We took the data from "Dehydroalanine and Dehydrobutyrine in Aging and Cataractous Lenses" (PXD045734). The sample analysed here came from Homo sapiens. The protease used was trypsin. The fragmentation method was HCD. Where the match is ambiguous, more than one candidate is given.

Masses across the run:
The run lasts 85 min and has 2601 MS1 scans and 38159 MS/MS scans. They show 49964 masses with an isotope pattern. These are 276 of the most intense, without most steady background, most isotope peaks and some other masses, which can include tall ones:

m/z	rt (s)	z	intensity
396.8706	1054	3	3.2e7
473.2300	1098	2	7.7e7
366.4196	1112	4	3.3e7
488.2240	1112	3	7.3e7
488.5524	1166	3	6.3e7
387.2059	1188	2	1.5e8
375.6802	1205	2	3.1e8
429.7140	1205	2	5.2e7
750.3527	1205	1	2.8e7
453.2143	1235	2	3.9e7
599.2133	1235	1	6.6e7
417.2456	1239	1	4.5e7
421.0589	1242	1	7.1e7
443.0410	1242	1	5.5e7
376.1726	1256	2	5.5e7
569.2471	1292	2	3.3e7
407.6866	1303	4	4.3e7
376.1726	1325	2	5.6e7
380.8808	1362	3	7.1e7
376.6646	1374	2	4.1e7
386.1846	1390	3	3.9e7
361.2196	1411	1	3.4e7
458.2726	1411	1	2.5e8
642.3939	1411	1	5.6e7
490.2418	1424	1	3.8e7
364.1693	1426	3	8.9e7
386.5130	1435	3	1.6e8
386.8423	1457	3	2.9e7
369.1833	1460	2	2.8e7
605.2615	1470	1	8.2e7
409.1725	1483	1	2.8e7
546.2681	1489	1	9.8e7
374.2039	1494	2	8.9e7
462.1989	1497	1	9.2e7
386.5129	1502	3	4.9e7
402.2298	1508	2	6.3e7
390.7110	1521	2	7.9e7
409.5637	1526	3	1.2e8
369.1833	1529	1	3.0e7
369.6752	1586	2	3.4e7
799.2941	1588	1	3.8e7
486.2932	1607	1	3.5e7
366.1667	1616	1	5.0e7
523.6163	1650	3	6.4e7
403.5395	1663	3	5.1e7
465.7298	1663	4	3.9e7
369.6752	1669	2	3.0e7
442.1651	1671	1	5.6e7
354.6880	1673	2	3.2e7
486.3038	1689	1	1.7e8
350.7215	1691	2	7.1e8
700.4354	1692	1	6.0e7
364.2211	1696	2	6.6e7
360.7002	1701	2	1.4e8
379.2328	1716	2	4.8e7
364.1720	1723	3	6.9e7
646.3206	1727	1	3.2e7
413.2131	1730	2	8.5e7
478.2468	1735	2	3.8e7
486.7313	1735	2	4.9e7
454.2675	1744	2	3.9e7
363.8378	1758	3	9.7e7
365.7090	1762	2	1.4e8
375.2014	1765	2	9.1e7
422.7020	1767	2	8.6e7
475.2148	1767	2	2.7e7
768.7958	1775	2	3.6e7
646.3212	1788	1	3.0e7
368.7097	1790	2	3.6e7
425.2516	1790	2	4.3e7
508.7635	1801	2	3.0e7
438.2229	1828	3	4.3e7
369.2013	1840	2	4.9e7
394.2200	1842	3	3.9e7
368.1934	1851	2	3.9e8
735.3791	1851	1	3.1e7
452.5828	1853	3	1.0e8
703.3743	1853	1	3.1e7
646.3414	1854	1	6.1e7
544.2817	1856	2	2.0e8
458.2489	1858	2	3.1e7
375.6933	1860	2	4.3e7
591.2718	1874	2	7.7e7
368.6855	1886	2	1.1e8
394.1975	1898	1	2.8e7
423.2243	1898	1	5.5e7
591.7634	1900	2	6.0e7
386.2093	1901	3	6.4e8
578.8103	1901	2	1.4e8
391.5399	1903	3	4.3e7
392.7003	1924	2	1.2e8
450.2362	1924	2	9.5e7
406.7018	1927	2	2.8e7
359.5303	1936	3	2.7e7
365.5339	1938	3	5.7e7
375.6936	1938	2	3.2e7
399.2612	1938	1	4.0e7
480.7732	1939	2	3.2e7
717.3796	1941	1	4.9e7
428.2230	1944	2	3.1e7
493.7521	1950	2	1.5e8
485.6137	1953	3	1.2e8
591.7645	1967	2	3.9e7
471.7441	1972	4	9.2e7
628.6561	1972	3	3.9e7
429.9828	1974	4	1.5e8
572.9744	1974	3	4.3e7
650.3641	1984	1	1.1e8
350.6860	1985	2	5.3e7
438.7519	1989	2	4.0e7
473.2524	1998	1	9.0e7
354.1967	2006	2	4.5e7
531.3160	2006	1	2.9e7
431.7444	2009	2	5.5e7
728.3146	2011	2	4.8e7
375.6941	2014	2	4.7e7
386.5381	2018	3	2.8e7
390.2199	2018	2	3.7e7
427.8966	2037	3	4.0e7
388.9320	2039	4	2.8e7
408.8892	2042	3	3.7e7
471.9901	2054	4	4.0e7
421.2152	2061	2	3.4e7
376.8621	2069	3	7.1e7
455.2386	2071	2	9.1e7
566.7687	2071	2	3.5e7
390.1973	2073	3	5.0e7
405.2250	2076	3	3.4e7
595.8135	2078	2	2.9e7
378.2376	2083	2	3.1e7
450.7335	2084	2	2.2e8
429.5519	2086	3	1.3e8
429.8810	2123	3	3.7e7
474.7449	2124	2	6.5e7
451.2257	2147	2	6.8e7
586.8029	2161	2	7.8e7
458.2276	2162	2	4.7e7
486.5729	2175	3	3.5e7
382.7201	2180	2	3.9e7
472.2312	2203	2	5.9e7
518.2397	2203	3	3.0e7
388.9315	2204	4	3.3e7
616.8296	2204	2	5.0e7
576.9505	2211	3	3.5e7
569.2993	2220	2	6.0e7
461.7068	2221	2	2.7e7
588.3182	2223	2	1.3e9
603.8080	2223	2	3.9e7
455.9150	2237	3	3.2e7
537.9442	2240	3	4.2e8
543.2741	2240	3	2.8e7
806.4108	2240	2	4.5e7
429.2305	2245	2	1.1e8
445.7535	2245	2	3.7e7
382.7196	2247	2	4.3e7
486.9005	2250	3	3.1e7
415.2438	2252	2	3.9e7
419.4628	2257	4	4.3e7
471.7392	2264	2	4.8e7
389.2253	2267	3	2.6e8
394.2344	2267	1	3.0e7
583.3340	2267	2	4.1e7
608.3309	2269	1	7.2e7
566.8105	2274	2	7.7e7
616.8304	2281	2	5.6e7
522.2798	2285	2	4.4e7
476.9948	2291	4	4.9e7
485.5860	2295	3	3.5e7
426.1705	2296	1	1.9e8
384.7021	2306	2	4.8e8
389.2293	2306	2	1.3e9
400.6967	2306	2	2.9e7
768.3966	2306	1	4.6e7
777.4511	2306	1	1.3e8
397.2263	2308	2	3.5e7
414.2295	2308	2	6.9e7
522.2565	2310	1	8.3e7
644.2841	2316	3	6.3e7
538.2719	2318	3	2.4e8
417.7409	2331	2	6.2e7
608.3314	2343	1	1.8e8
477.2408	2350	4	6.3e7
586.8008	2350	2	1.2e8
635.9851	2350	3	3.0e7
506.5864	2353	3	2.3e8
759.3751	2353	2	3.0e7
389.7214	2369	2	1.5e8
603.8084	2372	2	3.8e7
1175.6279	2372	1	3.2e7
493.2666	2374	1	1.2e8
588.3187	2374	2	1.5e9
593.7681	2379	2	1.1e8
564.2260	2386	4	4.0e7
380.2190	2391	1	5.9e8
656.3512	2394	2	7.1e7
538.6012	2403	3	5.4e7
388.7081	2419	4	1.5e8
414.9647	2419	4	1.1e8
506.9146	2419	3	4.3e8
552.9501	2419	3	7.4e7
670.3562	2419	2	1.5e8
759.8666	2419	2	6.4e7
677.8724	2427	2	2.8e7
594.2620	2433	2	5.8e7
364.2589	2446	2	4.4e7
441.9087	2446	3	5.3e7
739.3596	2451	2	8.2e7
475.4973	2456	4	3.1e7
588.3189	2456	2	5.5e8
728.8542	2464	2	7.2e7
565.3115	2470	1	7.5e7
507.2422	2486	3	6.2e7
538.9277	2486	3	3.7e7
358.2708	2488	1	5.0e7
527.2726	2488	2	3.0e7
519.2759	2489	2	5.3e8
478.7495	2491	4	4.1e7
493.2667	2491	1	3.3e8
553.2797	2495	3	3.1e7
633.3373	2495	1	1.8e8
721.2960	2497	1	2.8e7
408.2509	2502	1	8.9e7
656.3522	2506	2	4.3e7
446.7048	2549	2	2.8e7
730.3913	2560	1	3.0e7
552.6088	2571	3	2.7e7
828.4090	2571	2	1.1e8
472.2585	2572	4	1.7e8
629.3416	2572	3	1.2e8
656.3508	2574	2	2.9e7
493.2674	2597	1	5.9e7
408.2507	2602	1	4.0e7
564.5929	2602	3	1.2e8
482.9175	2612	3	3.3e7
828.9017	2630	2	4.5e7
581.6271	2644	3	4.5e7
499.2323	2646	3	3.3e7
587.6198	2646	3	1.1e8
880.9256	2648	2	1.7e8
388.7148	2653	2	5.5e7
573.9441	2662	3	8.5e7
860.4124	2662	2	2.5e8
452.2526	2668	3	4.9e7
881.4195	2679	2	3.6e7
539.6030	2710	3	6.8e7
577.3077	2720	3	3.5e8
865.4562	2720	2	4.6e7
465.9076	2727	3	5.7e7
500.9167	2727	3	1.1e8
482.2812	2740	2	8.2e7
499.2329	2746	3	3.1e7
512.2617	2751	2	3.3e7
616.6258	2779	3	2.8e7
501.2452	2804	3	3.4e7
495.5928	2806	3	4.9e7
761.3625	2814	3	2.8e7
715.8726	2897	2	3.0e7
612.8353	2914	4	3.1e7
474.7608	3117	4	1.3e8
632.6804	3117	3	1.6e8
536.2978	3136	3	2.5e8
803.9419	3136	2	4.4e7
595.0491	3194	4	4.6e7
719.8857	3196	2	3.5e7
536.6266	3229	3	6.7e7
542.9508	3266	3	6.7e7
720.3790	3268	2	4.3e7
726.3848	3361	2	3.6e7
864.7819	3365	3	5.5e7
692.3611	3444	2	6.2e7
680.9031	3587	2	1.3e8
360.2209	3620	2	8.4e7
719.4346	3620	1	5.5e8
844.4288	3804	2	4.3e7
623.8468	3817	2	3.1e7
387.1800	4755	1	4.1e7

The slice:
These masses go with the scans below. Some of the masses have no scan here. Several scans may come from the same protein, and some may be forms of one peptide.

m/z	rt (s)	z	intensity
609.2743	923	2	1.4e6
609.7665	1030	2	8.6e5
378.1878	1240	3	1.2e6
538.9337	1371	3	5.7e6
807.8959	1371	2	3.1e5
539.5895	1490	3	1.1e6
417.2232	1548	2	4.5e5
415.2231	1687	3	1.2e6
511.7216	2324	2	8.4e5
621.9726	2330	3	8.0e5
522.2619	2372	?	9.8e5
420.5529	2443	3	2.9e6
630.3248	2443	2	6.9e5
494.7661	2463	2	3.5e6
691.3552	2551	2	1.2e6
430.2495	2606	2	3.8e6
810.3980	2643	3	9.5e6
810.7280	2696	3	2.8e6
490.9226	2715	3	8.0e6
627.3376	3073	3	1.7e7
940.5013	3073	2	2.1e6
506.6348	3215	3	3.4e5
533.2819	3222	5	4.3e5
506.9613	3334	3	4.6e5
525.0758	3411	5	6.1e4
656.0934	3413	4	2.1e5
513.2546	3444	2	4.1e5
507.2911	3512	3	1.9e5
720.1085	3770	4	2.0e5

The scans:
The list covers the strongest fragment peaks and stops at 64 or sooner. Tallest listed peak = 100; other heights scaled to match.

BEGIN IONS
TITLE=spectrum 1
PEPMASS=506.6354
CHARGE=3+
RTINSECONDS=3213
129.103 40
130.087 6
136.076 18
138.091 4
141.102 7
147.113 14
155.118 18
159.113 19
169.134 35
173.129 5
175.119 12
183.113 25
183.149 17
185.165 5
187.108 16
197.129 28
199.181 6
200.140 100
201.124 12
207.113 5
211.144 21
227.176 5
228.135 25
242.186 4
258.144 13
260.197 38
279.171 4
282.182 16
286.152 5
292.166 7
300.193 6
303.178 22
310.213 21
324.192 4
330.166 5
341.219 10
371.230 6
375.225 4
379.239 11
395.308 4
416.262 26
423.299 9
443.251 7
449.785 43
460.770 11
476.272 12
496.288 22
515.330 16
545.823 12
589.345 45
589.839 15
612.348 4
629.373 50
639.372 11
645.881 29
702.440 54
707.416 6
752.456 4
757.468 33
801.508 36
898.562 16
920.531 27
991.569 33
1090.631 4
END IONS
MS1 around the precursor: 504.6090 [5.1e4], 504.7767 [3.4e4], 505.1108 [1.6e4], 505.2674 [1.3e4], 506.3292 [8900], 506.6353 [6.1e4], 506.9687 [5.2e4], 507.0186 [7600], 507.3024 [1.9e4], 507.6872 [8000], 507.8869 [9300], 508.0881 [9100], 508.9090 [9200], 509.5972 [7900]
Peptide: NLLSVAYKNVIGAR (confidence 0.99)
From: 14-3-3 protein epsilon (YWHAE, P62258)
Assignments:
136.076 → Imm-Y
159.113 → int. SV-CO
173.129 → int. LS-CO
175.119 → y1
183.113 → int. LS-H2O
187.108 → int. SV
199.181 → int. LL-CO
200.140 → a2
201.124 → int. LS
227.176 → int. LL
228.135 → b2
258.144 → int. SVA
282.182 → int. LSV-H2O
286.152 → y3-NH3
292.166 → int. YK
300.193 → int. LSV
303.178 → y3
324.192 → b3-NH3
341.219 → b3
371.230 → int. LSVA
379.239 → y7++
416.262 → y4
460.770 → y8++
496.288 → y9++
515.330 → y5
545.823 → y10++
612.348 → y6-NH3
629.373 → y6
645.881 → y12++
757.468 → y7
920.531 → y8
991.569 → y9
1090.631 → y10

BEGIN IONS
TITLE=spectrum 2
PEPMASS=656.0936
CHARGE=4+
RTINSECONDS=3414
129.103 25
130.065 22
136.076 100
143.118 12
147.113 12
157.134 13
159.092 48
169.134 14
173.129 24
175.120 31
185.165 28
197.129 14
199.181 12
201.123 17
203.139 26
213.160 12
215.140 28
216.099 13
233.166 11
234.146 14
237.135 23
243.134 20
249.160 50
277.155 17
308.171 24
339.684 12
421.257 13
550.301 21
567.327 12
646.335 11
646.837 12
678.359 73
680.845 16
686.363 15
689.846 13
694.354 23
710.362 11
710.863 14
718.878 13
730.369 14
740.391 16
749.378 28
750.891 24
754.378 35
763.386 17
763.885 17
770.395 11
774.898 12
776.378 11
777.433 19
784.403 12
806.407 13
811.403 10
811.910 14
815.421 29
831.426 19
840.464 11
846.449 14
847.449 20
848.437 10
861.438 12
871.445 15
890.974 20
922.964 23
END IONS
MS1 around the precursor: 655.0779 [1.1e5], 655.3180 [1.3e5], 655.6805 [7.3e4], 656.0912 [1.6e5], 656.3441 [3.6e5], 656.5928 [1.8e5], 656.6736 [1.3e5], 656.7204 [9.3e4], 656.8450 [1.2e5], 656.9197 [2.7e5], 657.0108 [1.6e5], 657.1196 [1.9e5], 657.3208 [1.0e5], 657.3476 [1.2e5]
Peptide: VHALEQVSQELETQLRM[Oxidation]HLESK (confidence 0.98)
From: Phakinin (BFSP2, Q13515)
Assignments:
129.103 → y1-H2O
147.113 → y1
234.146 → y2
237.135 → b2
308.171 → b3
339.684 → b6++
421.257 → b4
550.301 → b5
678.359 → b6
694.354 → y11++
750.891 → y12++
777.433 → b7
806.407 → y13-H2O++
815.421 → y13++
846.449 → b8-H2O
922.964 → y15++

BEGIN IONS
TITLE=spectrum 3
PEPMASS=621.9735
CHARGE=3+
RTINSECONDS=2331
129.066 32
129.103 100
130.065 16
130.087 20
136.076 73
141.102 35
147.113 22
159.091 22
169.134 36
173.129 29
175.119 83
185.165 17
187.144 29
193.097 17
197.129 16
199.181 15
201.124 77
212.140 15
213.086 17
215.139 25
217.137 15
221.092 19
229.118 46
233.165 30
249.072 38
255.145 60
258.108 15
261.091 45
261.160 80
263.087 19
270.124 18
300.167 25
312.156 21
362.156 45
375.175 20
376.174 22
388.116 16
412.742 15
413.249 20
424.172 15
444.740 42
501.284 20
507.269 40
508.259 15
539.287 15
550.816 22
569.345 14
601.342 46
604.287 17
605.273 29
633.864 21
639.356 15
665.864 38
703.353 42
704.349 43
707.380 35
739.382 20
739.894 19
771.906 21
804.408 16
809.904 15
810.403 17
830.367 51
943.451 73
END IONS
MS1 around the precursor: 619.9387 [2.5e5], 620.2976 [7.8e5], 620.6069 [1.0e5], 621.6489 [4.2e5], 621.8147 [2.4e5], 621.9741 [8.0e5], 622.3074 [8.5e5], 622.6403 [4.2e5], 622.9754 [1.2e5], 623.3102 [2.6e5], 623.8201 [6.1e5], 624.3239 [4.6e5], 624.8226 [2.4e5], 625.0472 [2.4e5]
Peptide: GAEEM[Oxidation]ETVIPVDVM[Oxidation]RR (confidence 0.60); alternatively GAEEM[Oxidation]ETVIP[Oxidation]VDVMRR (confidence 0.15)
From: Parkinson disease protein 7 (PARK7, Q99497), if the peptide is right
Assignments for the leading candidate:
129.066 → b2
175.119 → y1
258.108 → b3
412.742 → y7-CH4SO++
444.740 → y7++
501.284 → y8++
550.816 → y9++
569.345 → y10-CH4SO++
601.342 → y10++
633.864 → y11-CH4SO++
665.864 → y11++
707.380 → y12-CH4SO++
739.382 → y12++

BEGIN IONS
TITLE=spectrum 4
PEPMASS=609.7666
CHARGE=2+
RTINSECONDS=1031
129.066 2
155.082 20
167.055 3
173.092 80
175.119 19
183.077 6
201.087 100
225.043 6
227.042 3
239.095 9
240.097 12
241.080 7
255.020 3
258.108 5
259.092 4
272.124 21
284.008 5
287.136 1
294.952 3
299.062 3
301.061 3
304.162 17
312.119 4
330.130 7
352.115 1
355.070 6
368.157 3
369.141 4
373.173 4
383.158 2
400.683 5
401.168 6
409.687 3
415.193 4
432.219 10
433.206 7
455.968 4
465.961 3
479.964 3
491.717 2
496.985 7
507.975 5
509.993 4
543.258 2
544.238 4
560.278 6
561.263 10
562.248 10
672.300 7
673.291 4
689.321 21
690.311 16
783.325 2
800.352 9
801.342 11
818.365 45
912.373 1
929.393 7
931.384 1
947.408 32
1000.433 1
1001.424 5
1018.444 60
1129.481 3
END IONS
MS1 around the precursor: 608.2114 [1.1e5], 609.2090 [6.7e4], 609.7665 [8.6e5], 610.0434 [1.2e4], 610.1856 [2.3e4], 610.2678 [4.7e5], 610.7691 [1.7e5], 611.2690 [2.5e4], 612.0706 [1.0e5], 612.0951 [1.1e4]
Peptide: AEAEQQ[Deamidated]QQ[Deamidated]ER (confidence 0.25); alternatively AEAEQQ[Deamidated]Q[Deamidated]QER (confidence 0.20); alternatively AEAEQ[Deamidated]QQQ[Deamidated]ER (confidence 0.20); alternatively AEAEQ[Deamidated]QQ[Deamidated]QER (confidence 0.15)
From: Phakinin (BFSP2, Q13515)
Assignments for the leading candidate:
173.092 → a2
175.119 → y1
183.077 → b2-H2O
201.087 → b2
240.097 → int. EQ-H2O
258.108 → int. EQ
259.092 → int. Q[Deamidated]E
272.124 → b3
287.136 → y2-NH3
304.162 → y2
312.119 → int. EAE-H2O
330.130 → int. EAE
373.173 → a4
383.158 → b4-H2O
400.683 → y6-H2O++
401.168 → b4
409.687 → y6++
415.193 → y3-H2O
433.206 → y3
543.258 → y4-H2O
544.238 → y4-NH3
561.263 → y4
672.300 → y5-H2O
690.311 → y5
800.352 → y6-H2O
801.342 → y6-NH3
818.365 → y6
929.393 → y7-H2O
947.408 → y7
1000.433 → y8-H2O
1001.424 → y8-NH3
1018.444 → y8
1129.481 → y9-H2O

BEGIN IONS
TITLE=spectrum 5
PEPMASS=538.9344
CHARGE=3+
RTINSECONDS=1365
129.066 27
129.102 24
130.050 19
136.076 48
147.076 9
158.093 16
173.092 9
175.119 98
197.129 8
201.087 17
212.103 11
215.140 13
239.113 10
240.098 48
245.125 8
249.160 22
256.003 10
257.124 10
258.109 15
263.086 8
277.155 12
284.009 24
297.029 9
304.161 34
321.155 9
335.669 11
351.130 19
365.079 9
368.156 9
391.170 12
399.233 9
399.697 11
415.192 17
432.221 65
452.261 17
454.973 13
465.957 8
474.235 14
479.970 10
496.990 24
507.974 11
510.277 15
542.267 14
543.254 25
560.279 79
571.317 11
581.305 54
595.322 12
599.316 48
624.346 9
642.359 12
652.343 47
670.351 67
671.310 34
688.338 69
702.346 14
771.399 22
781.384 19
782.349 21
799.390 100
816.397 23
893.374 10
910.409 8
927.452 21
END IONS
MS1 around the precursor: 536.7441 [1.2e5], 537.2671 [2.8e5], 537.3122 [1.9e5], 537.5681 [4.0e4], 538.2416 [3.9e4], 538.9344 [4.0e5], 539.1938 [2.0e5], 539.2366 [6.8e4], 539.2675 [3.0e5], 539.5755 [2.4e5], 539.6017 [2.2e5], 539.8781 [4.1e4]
Peptide: EIRAEAEQQQQER (confidence 0.99)
From: Phakinin (BFSP2, Q13515)
Assignments:
158.093 → y1-NH3
173.092 → int. AE-CO
175.119 → y1
201.087 → int. AE
215.140 → a2
240.098 → int. EQ-H2O
257.124 → int. QQ
258.109 → int. EQ
304.161 → y2
335.669 → y5-H2O++
399.233 → b3
399.697 → y6-H2O++
415.192 → y3-NH3
432.221 → y3
452.261 → b4-H2O
542.267 → y4-H2O
543.254 → y4-NH3
560.279 → y4
571.317 → a5
581.305 → b5-H2O
599.316 → b5
642.359 → a6
652.343 → b6-H2O
670.351 → b6
671.310 → y5-NH3
688.338 → y5
771.399 → a7
781.384 → b7-H2O
799.390 → b7
816.397 → y6
927.452 → b8

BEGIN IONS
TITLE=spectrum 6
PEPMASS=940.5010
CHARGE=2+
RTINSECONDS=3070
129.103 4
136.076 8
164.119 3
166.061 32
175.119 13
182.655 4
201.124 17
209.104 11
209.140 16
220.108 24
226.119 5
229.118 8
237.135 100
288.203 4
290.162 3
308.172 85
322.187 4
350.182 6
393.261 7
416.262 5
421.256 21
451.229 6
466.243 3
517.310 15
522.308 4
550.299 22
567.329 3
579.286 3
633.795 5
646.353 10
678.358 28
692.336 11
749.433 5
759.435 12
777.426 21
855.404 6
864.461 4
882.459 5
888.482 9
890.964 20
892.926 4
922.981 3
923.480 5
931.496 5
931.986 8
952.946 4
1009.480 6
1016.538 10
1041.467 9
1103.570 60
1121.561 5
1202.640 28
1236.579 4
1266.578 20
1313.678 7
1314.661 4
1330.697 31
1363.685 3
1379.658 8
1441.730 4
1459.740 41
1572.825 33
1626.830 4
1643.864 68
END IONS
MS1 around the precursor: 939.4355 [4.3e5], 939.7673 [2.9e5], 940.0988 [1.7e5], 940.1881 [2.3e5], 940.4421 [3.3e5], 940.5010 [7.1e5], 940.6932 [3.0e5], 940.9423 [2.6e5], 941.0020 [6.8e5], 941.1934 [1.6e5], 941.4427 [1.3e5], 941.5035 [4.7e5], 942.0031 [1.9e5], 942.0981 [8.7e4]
Relative to scan 2, this peptide measures about 741.36 Da lighter. The peaks in common include that scan's b2, b3, b4, b5, b6 and b7.
Peptide: VHALEQVSQELETQLR (confidence 0.99)
From: Phakinin (BFSP2, Q13515)
Assignments:
175.119 → y1
209.104 → int. HA
209.140 → a2
237.135 → b2
288.203 → y2
290.162 → b3-H2O
308.172 → b3
322.187 → int. HAL
393.261 → a4
416.262 → y3
421.256 → b4
451.229 → int. HALE
517.310 → y4
550.299 → b5
646.353 → y5
678.358 → b6
749.433 → a7
759.435 → y6
777.426 → b7
864.461 → b8
882.459 → y15-NH3++
888.482 → y7
890.964 → y15++
931.496 → p-H2O++
931.986 → p-NH3++
1016.538 → y8
1103.570 → y9
1121.561 → b10
1202.640 → y10
1313.678 → y11-NH3
1330.697 → y11
1363.685 → b12
1441.730 → y12-H2O
1459.740 → y12
1572.825 → y13
1626.830 → y14-NH3
1643.864 → y14

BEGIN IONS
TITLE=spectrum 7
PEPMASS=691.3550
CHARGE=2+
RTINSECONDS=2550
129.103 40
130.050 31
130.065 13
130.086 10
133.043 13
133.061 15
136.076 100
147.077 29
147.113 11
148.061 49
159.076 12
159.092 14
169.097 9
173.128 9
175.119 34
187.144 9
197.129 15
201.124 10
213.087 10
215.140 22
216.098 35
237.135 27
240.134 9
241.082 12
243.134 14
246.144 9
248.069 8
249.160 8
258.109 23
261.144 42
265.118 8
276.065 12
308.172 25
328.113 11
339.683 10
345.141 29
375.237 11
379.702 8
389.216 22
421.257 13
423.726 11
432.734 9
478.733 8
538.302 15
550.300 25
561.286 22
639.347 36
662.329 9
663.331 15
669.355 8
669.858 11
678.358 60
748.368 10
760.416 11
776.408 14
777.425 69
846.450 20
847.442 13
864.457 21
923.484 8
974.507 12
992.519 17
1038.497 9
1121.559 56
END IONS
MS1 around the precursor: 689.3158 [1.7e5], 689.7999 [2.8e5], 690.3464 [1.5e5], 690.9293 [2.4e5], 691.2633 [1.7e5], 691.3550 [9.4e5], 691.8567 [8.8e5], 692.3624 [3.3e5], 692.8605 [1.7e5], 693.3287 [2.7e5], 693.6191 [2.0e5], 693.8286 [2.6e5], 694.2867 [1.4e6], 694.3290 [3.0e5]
Relative to scan 6, this peptide measures about 498.29 Da lighter. The peaks in common include that scan's b2, b3, b4, b5, b6, b7, b8 and b10. Shifted by that mass: scan 6's y5 to 148.061 (y1 here), y6 to 261.144 (y2 here).
Peptide: VHALEQVSQELE (confidence 0.99)
From: Phakinin (BFSP2, Q13515)
Assignments:
130.050 → y1-H2O
148.061 → y1
216.098 → int. SQ
237.135 → b2
243.134 → y2-H2O
258.109 → int. EQ
261.144 → y2
308.172 → b3
339.683 → b6++
345.141 → int. SQE
389.216 → b7++
421.257 → b4
423.726 → b8-H2O++
432.734 → b8++
550.300 → b5
561.286 → b10++
678.358 → b6
777.425 → b7
846.450 → b8-H2O
864.457 → b8
974.507 → b9-H2O
992.519 → b9
1121.559 → b10

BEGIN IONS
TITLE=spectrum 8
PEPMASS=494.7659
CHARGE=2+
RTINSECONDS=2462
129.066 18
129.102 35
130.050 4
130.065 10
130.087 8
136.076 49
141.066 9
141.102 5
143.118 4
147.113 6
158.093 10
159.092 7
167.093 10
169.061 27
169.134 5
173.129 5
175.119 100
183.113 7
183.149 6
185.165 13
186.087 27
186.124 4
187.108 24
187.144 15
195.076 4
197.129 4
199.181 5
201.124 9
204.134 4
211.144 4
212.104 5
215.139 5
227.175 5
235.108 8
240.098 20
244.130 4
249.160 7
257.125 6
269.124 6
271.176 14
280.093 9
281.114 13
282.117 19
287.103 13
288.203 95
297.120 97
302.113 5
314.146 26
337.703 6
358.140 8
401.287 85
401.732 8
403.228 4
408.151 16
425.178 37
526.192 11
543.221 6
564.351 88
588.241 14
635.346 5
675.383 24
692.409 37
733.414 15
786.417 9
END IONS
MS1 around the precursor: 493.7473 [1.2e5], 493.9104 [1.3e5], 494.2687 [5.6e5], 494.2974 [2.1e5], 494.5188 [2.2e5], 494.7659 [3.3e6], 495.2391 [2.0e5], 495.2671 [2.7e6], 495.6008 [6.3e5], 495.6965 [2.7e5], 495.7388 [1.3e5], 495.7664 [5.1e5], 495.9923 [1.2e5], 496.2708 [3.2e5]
Peptide: no peptide assigned

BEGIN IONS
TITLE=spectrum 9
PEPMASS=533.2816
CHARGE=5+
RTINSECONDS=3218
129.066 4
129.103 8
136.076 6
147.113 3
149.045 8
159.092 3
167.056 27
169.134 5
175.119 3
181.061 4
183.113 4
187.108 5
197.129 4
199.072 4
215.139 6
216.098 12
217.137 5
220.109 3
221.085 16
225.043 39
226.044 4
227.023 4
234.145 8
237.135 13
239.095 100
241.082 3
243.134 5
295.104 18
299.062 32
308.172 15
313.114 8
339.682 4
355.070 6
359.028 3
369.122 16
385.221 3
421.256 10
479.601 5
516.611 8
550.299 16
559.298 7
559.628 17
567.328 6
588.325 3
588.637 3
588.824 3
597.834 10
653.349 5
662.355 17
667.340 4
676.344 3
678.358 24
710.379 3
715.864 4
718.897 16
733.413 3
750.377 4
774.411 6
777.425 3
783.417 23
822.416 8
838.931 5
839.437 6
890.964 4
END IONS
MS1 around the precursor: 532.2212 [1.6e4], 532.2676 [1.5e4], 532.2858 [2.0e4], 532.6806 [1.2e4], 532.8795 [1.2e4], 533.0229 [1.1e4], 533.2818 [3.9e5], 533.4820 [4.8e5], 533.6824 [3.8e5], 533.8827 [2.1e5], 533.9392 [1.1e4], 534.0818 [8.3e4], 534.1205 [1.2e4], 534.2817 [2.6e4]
Peptide: VHALEQVSQELETQLRMH[Carbamidomethyl]LESK (confidence 0.15); alternatively VHALEQVSQELETQLRMHLE[Carbamidomethyl]SK (confidence 0.05); alternatively VHALEQVSQELE[Carbamidomethyl]TQLRMHLESK (confidence 0.05); alternatively VHALEQVSQE[Carbamidomethyl]LETQLRMHLESK (confidence 0.05)
From: Phakinin (BFSP2, Q13515), if the peptide is right
Assignments for the leading candidate:
129.103 → y1-H2O
147.113 → y1
234.145 → y2
237.135 → b2
308.172 → b3
339.682 → b6++
421.256 → b4
550.299 → b5
678.358 → b6
777.425 → b7

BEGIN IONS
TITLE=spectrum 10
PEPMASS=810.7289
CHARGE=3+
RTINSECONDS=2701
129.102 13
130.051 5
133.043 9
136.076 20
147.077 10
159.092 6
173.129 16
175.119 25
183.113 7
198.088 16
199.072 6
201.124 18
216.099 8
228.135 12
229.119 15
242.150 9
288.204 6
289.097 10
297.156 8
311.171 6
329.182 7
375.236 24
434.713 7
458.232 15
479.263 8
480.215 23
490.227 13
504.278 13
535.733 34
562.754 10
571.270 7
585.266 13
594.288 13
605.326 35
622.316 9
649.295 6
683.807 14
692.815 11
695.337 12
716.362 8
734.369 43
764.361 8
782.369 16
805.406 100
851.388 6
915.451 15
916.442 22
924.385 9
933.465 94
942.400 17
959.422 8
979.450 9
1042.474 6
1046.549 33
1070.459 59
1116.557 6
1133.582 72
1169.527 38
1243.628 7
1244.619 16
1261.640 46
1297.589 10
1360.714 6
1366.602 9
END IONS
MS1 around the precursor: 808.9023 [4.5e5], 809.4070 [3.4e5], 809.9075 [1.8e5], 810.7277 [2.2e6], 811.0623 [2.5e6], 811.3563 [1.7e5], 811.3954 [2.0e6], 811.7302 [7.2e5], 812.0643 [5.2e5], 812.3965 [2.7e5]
Peptide: VELHN[Deamidated]TSC[Carbamidomethyl]QVQSLQAETESLR (confidence 0.98)
From: Phakinin (BFSP2, Q13515)
Assignments:
133.043 → Imm-C(cam)
175.119 → y1
198.088 → int. QS-H2O
201.124 → a2
216.099 → int. QS
228.135 → int. QV
229.119 → b2
242.150 → int. LQ
288.204 → y2
289.097 → int. C[Carbamidomethyl]Q
311.171 → int. QSL-H2O
329.182 → int. QSL
375.236 → y3
458.232 → y8-H2O++
479.263 → b4
504.278 → y4
535.733 → b9++
585.266 → b10++
594.288 → b5
605.326 → y5
622.316 → y11-H2O++
649.295 → b11++
683.807 → b12-H2O++
692.815 → b12++
695.337 → b6
716.362 → y6-H2O
734.369 → y6
764.361 → b7-H2O
782.369 → b7
805.406 → y7
915.451 → y8-H2O
916.442 → y8-NH3
924.385 → b8-H2O
933.465 → y8
942.400 → b8
1046.549 → y9
1070.459 → b9
1116.557 → y10-NH3
1133.582 → y10
1169.527 → b10
1243.628 → y11-H2O
1244.619 → y11-NH3
1261.640 → y11
1297.589 → b11
1360.714 → y12
1366.602 → b12-H2O

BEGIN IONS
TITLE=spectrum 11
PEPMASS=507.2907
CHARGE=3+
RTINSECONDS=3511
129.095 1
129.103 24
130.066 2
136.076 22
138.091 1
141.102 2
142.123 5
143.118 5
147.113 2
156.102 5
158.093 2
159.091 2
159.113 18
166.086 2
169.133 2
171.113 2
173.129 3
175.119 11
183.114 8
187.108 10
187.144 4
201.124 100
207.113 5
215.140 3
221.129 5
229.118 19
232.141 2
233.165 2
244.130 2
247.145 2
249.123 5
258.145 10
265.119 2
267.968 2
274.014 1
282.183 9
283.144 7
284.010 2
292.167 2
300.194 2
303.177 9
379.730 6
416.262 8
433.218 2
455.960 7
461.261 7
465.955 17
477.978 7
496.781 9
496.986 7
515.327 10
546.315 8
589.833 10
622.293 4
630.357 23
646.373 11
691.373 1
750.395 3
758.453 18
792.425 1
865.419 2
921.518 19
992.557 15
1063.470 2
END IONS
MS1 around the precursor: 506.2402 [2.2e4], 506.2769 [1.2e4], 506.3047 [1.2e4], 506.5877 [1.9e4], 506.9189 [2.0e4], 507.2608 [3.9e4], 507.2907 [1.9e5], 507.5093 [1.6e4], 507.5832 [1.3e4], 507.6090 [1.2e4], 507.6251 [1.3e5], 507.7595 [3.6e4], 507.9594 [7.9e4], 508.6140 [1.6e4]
Against scan 1, the neutral mass is about 1.97 Da heavier. The peaks in common include scan 1's y1, y3, y4 and y5.
Peptide: N[Deamidated]LLSVAYKN[Deamidated]VIGAR (confidence 0.95)
From: 14-3-3 protein epsilon (YWHAE, P62258)
Assignments:
136.076 → Imm-Y
143.118 → int. VA-CO
158.093 → y1-NH3
159.113 → int. SV-CO
171.113 → int. VA
175.119 → y1
187.108 → int. SV
201.124 → a2
229.118 → b2
244.130 → int. KN[Deamidated]
258.145 → int. SVA
282.183 → int. LSV-H2O
292.167 → int. YK
300.194 → int. LSV
303.177 → y3
379.730 → y7++
416.262 → y4
461.261 → y8++
496.781 → y9++
515.327 → y5
546.315 → y10++
589.833 → y11++
630.357 → y6
646.373 → y12++
758.453 → y7
921.518 → y8
992.557 → y9

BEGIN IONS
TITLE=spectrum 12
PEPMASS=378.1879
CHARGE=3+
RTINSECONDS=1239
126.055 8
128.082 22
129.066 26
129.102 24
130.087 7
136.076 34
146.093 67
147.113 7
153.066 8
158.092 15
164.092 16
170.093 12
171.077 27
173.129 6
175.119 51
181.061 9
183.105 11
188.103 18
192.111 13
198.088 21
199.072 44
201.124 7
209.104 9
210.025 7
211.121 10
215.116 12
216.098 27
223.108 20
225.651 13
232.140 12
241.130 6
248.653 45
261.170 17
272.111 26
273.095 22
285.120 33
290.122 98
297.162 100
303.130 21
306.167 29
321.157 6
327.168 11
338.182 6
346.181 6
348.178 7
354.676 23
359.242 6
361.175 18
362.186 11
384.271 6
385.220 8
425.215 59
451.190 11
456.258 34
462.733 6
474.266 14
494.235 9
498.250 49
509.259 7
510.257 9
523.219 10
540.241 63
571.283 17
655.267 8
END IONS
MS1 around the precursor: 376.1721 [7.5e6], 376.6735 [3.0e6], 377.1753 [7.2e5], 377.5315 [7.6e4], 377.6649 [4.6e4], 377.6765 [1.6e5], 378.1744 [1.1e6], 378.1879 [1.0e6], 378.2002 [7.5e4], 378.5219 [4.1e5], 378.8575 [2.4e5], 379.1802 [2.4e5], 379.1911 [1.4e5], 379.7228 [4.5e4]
Peptide: HARLN[Deamidated]DSYR (confidence 0.99)
From: Spectrin alpha chain, non-erythrocytic 1 (SPTAN1, Q13813)
Assignments:
136.076 → Imm-Y
158.092 → y1-NH3
175.119 → y1
183.105 → b3++
209.104 → b2
297.162 → b5++
321.157 → y2-NH3
338.182 → y2
348.178 → b3-NH3
354.676 → b6++
385.220 → int. RLN[Deamidated]
425.215 → y3
456.258 → int. ARLN[Deamidated]
462.733 → y7++
498.250 → y8++
523.219 → y4-NH3
540.241 → y4
655.267 → y5

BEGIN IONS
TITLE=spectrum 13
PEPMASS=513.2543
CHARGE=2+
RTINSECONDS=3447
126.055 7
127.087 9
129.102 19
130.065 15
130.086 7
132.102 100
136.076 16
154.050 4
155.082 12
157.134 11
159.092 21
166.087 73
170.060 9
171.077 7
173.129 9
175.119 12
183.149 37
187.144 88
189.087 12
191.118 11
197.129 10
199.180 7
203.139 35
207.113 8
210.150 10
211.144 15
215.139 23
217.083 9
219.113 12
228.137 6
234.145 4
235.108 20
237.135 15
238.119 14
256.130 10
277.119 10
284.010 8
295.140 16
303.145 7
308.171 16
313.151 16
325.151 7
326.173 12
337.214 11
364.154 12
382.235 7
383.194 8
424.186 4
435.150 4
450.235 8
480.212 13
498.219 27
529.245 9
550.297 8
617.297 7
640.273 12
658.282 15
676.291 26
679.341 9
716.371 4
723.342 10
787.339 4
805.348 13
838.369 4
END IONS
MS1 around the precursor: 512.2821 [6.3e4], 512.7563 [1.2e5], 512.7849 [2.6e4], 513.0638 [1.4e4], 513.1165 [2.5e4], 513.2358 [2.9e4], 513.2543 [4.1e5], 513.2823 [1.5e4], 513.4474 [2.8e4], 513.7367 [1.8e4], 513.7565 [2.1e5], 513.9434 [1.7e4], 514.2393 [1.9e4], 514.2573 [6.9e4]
Peptide: GPGTSFEFAL (confidence 0.98)
From: Parkinson disease protein 7 (PARK7, Q99497)
Assignments:
127.087 → a2
132.102 → y1
155.082 → b2
203.139 → y2
238.119 → int. PGT-H2O
256.130 → int. PGT
295.140 → b4-H2O
313.151 → b4
424.186 → int. FEF
529.245 → b6-H2O
658.282 → b7-H2O
676.291 → b7
805.348 → b8-H2O

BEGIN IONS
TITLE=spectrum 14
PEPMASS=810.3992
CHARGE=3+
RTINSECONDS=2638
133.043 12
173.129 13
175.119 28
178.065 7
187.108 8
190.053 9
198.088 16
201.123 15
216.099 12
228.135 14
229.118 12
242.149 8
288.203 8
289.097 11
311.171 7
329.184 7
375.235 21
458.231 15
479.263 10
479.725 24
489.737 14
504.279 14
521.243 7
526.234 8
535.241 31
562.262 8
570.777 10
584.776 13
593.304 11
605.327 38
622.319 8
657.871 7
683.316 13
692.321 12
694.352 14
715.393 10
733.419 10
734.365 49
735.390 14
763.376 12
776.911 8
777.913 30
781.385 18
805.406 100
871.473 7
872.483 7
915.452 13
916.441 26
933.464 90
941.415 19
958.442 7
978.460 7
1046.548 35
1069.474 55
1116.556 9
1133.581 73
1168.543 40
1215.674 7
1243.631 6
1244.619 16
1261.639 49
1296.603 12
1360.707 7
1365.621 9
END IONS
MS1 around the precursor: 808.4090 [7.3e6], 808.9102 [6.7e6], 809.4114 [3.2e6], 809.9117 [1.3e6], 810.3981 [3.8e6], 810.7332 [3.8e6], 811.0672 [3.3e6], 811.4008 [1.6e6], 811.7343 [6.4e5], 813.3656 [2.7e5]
Compared with scan 10, the neutral mass is about 0.99 Da lighter. The peaks in common include that scan's y5, y6, y7, y8, y9, y10, y11 and y12. Shifted by that mass: scan 10's b5 to 593.304, b6 to 694.352, b7 to 781.385, b8 to 941.415, b9 to 1069.474.
Peptide: VELHNTSC[Carbamidomethyl]QVQSLQAETESLR (confidence 0.99)
From: Phakinin (BFSP2, Q13515)
Assignments:
133.043 → Imm-C(cam)
175.119 → y1
198.088 → int. NT-H2O
201.123 → a2
216.099 → int. NT
228.135 → int. QV
229.118 → b2
242.149 → int. LQ
288.203 → y2
289.097 → int. C[Carbamidomethyl]Q
311.171 → int. QSL-H2O
329.184 → int. QSL
375.235 → y3
458.231 → y8-H2O++
479.263 → b4
504.279 → y4
526.234 → b9-H2O++
535.241 → b9++
584.776 → b10++
593.304 → b5
605.327 → y5
622.319 → y11-H2O++
683.316 → b12-H2O++
692.321 → b12++
694.352 → b6
734.365 → y6
763.376 → b7-H2O
781.385 → b7
805.406 → y7
915.452 → y8-H2O
916.441 → y8-NH3
933.464 → y8
941.415 → b8
1046.548 → y9
1069.474 → b9
1116.556 → y10-NH3
1133.581 → y10
1168.543 → b10
1243.631 → y11-H2O
1244.619 → y11-NH3
1261.639 → y11
1296.603 → b11
1360.707 → y12
1365.621 → b12-H2O

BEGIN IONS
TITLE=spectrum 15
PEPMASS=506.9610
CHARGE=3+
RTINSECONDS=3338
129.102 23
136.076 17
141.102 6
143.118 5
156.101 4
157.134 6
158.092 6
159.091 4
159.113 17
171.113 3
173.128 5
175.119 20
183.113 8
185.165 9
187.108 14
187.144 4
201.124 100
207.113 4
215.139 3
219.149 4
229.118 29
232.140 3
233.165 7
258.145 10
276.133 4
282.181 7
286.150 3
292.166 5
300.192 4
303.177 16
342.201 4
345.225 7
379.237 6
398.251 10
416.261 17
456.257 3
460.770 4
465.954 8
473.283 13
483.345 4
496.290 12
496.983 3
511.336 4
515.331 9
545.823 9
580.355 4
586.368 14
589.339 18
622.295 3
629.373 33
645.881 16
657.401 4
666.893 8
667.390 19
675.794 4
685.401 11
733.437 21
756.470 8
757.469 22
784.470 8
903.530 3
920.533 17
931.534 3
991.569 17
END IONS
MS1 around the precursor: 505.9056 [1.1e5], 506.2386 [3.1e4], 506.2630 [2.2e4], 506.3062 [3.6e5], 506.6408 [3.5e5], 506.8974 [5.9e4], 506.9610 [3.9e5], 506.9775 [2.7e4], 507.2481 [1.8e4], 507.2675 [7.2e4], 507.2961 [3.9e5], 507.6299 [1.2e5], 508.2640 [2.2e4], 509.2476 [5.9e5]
Against scan 11, this peptide measures about 0.99 Da lighter. The peaks in common include that scan's b2, y1, y3, y4 and y5. Moved by the same mass, divided by the ion's charge: that scan's y6 to 629.373, y7 to 757.469, y7++ to 379.237, y8 to 920.533, y8++ to 460.770.
Peptide: N[Deamidated]LLSVAYKNVIGAR (confidence 0.98)
From: 14-3-3 protein epsilon (YWHAE, P62258)
Assignments:
136.076 → Imm-Y
143.118 → int. VA-CO
158.092 → y1-NH3
159.113 → int. SV-CO
171.113 → int. VA
175.119 → y1
187.108 → int. SV
201.124 → a2
229.118 → b2
258.145 → int. SVA
282.181 → int. LSV-H2O
286.150 → y3-NH3
292.166 → int. YK
300.192 → int. LSV
303.177 → y3
342.201 → b3
379.237 → y7++
398.251 → y4-H2O
416.261 → y4
460.770 → y8++
496.290 → y9++
515.331 → y5
545.823 → y10++
589.339 → y11++
629.373 → y6
645.881 → y12++
757.469 → y7
920.533 → y8
991.569 → y9

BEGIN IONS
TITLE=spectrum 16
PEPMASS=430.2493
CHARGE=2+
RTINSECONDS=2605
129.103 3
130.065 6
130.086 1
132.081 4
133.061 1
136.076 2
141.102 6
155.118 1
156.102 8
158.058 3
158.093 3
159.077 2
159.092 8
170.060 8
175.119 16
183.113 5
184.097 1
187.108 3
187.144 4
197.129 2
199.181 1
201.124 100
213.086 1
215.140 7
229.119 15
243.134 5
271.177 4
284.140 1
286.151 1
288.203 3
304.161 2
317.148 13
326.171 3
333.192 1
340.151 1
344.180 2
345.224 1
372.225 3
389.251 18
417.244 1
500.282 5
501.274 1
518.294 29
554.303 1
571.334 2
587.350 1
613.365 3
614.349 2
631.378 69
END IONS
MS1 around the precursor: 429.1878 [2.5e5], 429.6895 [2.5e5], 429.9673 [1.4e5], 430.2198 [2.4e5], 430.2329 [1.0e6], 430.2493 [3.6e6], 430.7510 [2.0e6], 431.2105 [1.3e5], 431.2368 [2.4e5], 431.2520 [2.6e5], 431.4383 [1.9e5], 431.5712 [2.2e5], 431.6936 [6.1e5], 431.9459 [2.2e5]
Peptide: DILETIR (confidence 0.99)
From: Phakinin (BFSP2, Q13515) (or a close relative)
Assignments:
158.093 → y1-NH3
175.119 → y1
187.144 → int. TI-CO
197.129 → int. TI-H2O
201.124 → a2
215.140 → int. TI
229.119 → b2
243.134 → int. LE
271.177 → y2-NH3
288.203 → y2
326.171 → int. LET-H2O
344.180 → int. LET
372.225 → y3-NH3
389.251 → y3
500.282 → y4-H2O
518.294 → y4
613.365 → y5-H2O
614.349 → y5-NH3
631.378 → y5

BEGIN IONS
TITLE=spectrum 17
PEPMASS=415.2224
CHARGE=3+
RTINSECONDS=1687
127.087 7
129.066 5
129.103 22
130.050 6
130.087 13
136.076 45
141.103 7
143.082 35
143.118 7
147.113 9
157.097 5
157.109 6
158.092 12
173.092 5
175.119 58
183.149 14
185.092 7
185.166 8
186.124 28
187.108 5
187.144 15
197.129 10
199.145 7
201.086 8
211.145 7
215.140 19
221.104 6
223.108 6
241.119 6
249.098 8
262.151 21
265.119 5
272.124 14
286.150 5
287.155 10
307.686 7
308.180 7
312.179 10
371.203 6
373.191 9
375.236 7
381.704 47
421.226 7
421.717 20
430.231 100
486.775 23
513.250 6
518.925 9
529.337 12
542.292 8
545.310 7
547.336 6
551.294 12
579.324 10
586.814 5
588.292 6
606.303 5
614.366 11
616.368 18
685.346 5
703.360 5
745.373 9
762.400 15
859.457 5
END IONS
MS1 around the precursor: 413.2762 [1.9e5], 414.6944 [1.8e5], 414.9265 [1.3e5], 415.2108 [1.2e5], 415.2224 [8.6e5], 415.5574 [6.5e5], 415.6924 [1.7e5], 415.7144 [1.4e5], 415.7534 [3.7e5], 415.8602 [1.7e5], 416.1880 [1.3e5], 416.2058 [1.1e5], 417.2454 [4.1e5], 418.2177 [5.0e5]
Peptide: no confident match

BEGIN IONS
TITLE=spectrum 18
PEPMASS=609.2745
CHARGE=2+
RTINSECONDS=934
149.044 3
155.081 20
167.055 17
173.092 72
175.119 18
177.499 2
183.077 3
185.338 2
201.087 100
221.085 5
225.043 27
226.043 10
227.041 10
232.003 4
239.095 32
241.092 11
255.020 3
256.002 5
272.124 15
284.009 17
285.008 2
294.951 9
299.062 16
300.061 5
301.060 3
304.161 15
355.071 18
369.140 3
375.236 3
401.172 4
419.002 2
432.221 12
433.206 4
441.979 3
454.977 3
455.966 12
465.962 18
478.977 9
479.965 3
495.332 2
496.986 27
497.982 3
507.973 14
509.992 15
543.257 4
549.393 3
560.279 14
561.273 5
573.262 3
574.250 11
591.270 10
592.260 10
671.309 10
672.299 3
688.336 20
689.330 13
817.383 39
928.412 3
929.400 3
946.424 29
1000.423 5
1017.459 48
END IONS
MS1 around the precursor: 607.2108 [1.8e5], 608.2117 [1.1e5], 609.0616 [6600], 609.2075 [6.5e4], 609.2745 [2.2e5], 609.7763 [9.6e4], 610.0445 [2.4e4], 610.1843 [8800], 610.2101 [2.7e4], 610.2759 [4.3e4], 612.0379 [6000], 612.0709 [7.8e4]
Peptide: AEAEQ[Deamidated]QQQER (confidence 0.45); alternatively AEAEQQ[Deamidated]QQER (confidence 0.45)
From: Phakinin (BFSP2, Q13515)
Assignments for the leading candidate:
173.092 → a2
175.119 → y1
183.077 → b2-H2O
201.087 → b2
272.124 → b3
304.161 → y2
401.172 → b4
432.221 → y3
543.257 → y4-NH3
560.279 → y4
671.309 → y5-NH3
688.336 → y5
817.383 → y6
928.412 → y7-H2O
929.400 → y7-NH3
946.424 → y7
1017.459 → y8

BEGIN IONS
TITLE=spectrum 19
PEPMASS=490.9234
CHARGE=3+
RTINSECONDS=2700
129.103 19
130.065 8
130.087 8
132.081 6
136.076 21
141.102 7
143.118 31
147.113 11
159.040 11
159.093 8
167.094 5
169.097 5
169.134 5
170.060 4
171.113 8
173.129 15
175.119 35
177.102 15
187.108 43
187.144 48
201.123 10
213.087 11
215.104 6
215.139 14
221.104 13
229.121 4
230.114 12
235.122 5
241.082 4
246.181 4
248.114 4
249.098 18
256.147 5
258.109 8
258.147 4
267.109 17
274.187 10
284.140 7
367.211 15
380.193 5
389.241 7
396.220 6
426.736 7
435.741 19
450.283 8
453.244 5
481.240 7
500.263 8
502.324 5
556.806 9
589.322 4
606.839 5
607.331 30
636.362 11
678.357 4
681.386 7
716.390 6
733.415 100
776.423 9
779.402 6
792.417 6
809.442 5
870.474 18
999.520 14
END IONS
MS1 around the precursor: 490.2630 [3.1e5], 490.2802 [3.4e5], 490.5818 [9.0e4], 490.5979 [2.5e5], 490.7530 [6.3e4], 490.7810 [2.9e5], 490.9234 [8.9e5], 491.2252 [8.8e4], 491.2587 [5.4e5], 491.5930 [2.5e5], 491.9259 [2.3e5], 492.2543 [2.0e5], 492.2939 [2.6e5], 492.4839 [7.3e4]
Peptide: KEN[Deamidated]VQ[Deamidated]HSKLEEK (confidence 0.30); alternatively KENVQ[Deamidated]HSKLEEK picked at isotope +1 (confidence 0.15)
From: Cytotoxic and regulatory T-cell molecule (CRTAM, O95727), if the peptide is right
Assignments for the leading candidate:
129.103 → y1-H2O
130.087 → y1-NH3
147.113 → y1
258.147 → b2
367.211 → y6++
426.736 → y7-H2O++
435.741 → y7++
500.263 → y8++
716.390 → y6-NH3
733.415 → y6
870.474 → y7
999.520 → y8

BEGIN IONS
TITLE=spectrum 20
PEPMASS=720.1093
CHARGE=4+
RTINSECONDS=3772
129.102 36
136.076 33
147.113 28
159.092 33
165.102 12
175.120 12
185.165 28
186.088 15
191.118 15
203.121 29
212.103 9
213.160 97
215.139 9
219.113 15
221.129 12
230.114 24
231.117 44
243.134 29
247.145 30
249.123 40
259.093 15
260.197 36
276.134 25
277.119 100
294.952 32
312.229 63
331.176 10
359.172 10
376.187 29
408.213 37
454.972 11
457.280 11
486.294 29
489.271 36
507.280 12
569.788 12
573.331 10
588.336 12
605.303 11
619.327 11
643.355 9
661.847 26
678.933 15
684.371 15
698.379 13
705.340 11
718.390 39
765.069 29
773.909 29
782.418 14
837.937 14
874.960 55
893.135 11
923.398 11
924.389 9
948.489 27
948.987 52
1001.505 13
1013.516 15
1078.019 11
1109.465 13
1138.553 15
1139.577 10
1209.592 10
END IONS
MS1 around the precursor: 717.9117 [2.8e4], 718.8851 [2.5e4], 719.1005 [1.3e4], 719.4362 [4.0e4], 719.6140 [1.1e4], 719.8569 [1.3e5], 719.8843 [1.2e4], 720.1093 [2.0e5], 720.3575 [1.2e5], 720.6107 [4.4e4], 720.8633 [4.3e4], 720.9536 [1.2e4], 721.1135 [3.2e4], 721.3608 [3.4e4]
Peptide: AGTFQAFEQ[Deamidated]FGQQLLAHGHYASPEIK picked at isotope +1 (confidence 0.60); alternatively AGTFQ[Deamidated]AFEQFGQQLLAHGHYASPEIK picked at isotope +1 (confidence 0.25)
From: Spectrin alpha chain, non-erythrocytic 1 (SPTAN1, Q13813)
Assignments for the leading candidate:
129.102 → y1-H2O
136.076 → Imm-Y
147.113 → y1
212.103 → b3-H2O
230.114 → b3
260.197 → y2
359.172 → b4-H2O
486.294 → y4
569.788 → y10++
573.331 → y5
605.303 → y11++
661.847 → y12++
705.340 → b7-H2O
718.390 → y13++
773.909 → y14-NH3++
782.418 → y14++
837.937 → y15-NH3++
874.960 → y16++
948.489 → y17++
948.987 → y17++ M+1
1001.505 → y9
1138.553 → y10
1209.592 → y11

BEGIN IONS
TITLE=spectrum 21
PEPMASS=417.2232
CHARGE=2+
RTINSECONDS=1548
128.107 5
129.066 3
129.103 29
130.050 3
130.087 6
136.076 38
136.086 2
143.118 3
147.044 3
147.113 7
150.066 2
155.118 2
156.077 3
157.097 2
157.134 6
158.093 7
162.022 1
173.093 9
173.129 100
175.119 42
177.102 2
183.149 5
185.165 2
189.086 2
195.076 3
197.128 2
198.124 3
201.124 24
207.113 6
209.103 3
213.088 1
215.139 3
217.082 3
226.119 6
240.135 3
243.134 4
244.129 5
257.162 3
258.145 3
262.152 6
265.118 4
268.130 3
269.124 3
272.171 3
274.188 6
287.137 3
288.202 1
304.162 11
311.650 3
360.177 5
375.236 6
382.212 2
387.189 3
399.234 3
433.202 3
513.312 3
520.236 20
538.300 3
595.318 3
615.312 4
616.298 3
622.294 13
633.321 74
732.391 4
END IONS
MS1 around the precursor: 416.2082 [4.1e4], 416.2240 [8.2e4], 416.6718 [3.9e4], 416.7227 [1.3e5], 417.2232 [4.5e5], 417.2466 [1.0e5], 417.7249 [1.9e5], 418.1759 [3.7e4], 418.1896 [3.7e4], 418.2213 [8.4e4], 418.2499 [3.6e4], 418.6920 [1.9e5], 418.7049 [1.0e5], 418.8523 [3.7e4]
Peptide: TVLSEER (confidence 0.99)
From: Spectrin alpha chain, non-erythrocytic 1 (SPTAN1, Q13813)
Assignments:
158.093 → y1-NH3
173.129 → a2
175.119 → y1
189.086 → int. SE-CO
201.124 → b2
217.082 → int. SE
287.137 → y2-NH3
304.162 → y2
433.202 → y3
520.236 → y4
615.312 → y5-H2O
616.298 → y5-NH3
633.321 → y5
732.391 → y6

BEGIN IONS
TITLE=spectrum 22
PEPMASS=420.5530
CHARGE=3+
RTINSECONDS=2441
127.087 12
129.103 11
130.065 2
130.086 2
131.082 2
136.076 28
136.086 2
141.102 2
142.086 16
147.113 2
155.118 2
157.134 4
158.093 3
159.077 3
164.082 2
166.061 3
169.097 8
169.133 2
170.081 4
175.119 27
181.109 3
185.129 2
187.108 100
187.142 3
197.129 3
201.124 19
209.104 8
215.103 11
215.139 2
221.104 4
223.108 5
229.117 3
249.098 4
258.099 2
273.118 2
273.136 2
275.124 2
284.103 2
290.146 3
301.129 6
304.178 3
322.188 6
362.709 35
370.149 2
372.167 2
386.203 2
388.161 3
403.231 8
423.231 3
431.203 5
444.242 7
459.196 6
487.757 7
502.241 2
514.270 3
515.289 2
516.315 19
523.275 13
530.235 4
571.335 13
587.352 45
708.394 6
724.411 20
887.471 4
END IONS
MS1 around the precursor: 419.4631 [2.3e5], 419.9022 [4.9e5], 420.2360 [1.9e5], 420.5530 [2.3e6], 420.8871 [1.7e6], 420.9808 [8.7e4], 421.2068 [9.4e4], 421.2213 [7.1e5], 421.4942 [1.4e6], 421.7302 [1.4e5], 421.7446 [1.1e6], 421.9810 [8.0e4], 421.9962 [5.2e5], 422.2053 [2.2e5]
Peptide: DVASYHALLDR (confidence 0.99)
From: Phakinin (BFSP2, Q13515)
Assignments:
131.082 → int. AS-CO
136.076 → Imm-Y
157.134 → int. AL-CO
158.093 → y1-NH3
159.077 → int. AS
175.119 → y1
181.109 → int. HA-CO
185.129 → int. AL
187.108 → a2
201.124 → int. LD-CO
209.104 → int. HA
215.103 → b2
229.117 → int. LD
273.118 → y2-NH3
273.136 → int. YH-CO
290.146 → y2
301.129 → int. YH
322.188 → int. HAL
362.709 → y6++
370.149 → int. SYH-H2O
372.167 → int. YHA
386.203 → y3-NH3
388.161 → int. SYH
403.231 → y3
444.242 → y7++
459.196 → int. ASYH
487.757 → y8++
514.270 → y9-H2O++
516.315 → y4
523.275 → y9++
587.352 → y5
724.411 → y6
887.471 → y7

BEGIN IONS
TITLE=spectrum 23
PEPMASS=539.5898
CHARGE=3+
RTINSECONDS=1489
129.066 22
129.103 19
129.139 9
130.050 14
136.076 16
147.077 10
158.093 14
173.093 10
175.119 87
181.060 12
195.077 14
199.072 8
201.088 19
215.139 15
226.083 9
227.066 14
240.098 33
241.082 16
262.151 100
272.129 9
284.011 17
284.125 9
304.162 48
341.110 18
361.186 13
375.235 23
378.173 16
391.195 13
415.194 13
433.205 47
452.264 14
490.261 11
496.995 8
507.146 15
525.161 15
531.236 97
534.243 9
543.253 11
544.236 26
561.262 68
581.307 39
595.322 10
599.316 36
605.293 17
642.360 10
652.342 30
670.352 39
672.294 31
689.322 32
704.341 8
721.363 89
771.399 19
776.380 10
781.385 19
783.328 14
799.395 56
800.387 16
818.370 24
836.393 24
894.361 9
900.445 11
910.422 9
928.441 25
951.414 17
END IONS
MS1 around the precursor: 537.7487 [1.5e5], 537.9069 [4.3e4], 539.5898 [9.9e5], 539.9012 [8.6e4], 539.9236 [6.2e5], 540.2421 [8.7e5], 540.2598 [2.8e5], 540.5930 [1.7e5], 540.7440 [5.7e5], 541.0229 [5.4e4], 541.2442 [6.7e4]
Relative to scan 5, the neutral mass is about 1.97 Da heavier. The peaks in common include that scan's b5, b6, b7, y1 and y2. Moved by the same mass: that scan's y6 to 818.370.
Peptide: EIRAEAEQ[Deamidated]QQQ[Deamidated]ER (confidence 0.98)
From: Phakinin (BFSP2, Q13515)
Assignments:
158.093 → y1-NH3
173.093 → int. AE-CO
175.119 → y1
201.088 → int. AE
215.139 → a2
272.129 → y4-H2O++
304.162 → y2
391.195 → b7-H2O++
415.194 → y3-H2O
433.205 → y3
452.264 → b4-H2O
543.253 → y4-H2O
544.236 → y4-NH3
561.262 → y4
581.307 → b5-H2O
599.316 → b5
642.360 → a6
652.342 → b6-H2O
670.352 → b6
672.294 → y5-NH3
689.322 → y5
771.399 → a7
781.385 → b7-H2O
799.395 → b7
818.370 → y6
900.445 → a8
910.422 → b8-H2O
928.441 → b8

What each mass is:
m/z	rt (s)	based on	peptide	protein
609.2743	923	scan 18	AEAEQ[Deamidated]QQQER (site uncertain)	BFSP2
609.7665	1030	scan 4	AEAEQQ[Deamidated]QQ[Deamidated]ER (site uncertain)	BFSP2
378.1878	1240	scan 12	HARLN[Deamidated]DSYR	SPTAN1
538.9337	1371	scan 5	EIRAEAEQQQQER	BFSP2
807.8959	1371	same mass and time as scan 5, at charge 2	EIRAEAEQQQQER	BFSP2
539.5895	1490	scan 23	EIRAEAEQ[Deamidated]QQQ[Deamidated]ER	BFSP2
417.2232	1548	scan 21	TVLSEER	SPTAN1
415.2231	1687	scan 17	not assigned	-
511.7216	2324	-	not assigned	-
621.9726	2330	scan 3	GAEEM[Oxidation]ETVIPVDVM[Oxidation]RR (uncertain)	PARK7, if the peptide is right
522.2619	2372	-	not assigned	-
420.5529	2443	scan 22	DVASYHALLDR	BFSP2
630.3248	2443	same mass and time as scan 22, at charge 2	DVASYHALLDR	BFSP2
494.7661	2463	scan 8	not assigned	-
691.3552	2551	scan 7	VHALEQVSQELE	BFSP2
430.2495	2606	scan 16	DILETIR	BFSP2 (or a close relative)
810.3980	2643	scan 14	VELHNTSC[Carbamidomethyl]QVQSLQAETESLR	BFSP2
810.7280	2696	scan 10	VELHN[Deamidated]TSC[Carbamidomethyl]QVQSLQAETESLR	BFSP2
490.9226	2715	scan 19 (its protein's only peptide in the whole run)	KEN[Deamidated]VQ[Deamidated]HSKLEEK (only a guess)	CRTAM, if the peptide is right (rests on one peptide)
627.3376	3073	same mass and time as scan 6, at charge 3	VHALEQVSQELETQLR	BFSP2
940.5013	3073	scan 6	VHALEQVSQELETQLR	BFSP2
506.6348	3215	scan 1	NLLSVAYKNVIGAR	YWHAE
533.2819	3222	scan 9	VHALEQVSQELETQLRMH[Carbamidomethyl]LESK (only a guess)	BFSP2, if the peptide is right
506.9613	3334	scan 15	N[Deamidated]LLSVAYKNVIGAR	YWHAE
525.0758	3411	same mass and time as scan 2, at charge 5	VHALEQVSQELETQLRM[Oxidation]HLESK	BFSP2
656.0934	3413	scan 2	VHALEQVSQELETQLRM[Oxidation]HLESK	BFSP2
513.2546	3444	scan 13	GPGTSFEFAL	PARK7
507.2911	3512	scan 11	N[Deamidated]LLSVAYKN[Deamidated]VIGAR	YWHAE
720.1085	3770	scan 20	AGTFQAFEQ[Deamidated]FGQQLLAHGHYASPEIK picked at isotope +1 (uncertain)	SPTAN1

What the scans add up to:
- Scans 2, 4, 5, 6, 7, 10, 14, 16, 18, 22 and 23: 8 peptides of Phakinin (BFSP2, Q13515). These scans cover residues 122-143, 270-276, 319-339, 376-388 and 401-411 of its 415 residues. 1 of the peptides could also come from a close relative. Scan 9 may belong here too.
- Scans 12, 20 and 21: 3 peptides of Spectrin alpha chain, non-erythrocytic 1 (SPTAN1, Q13813). These scans cover residues 354-362, 443-449 and 1392-1417 of its 2472 residues.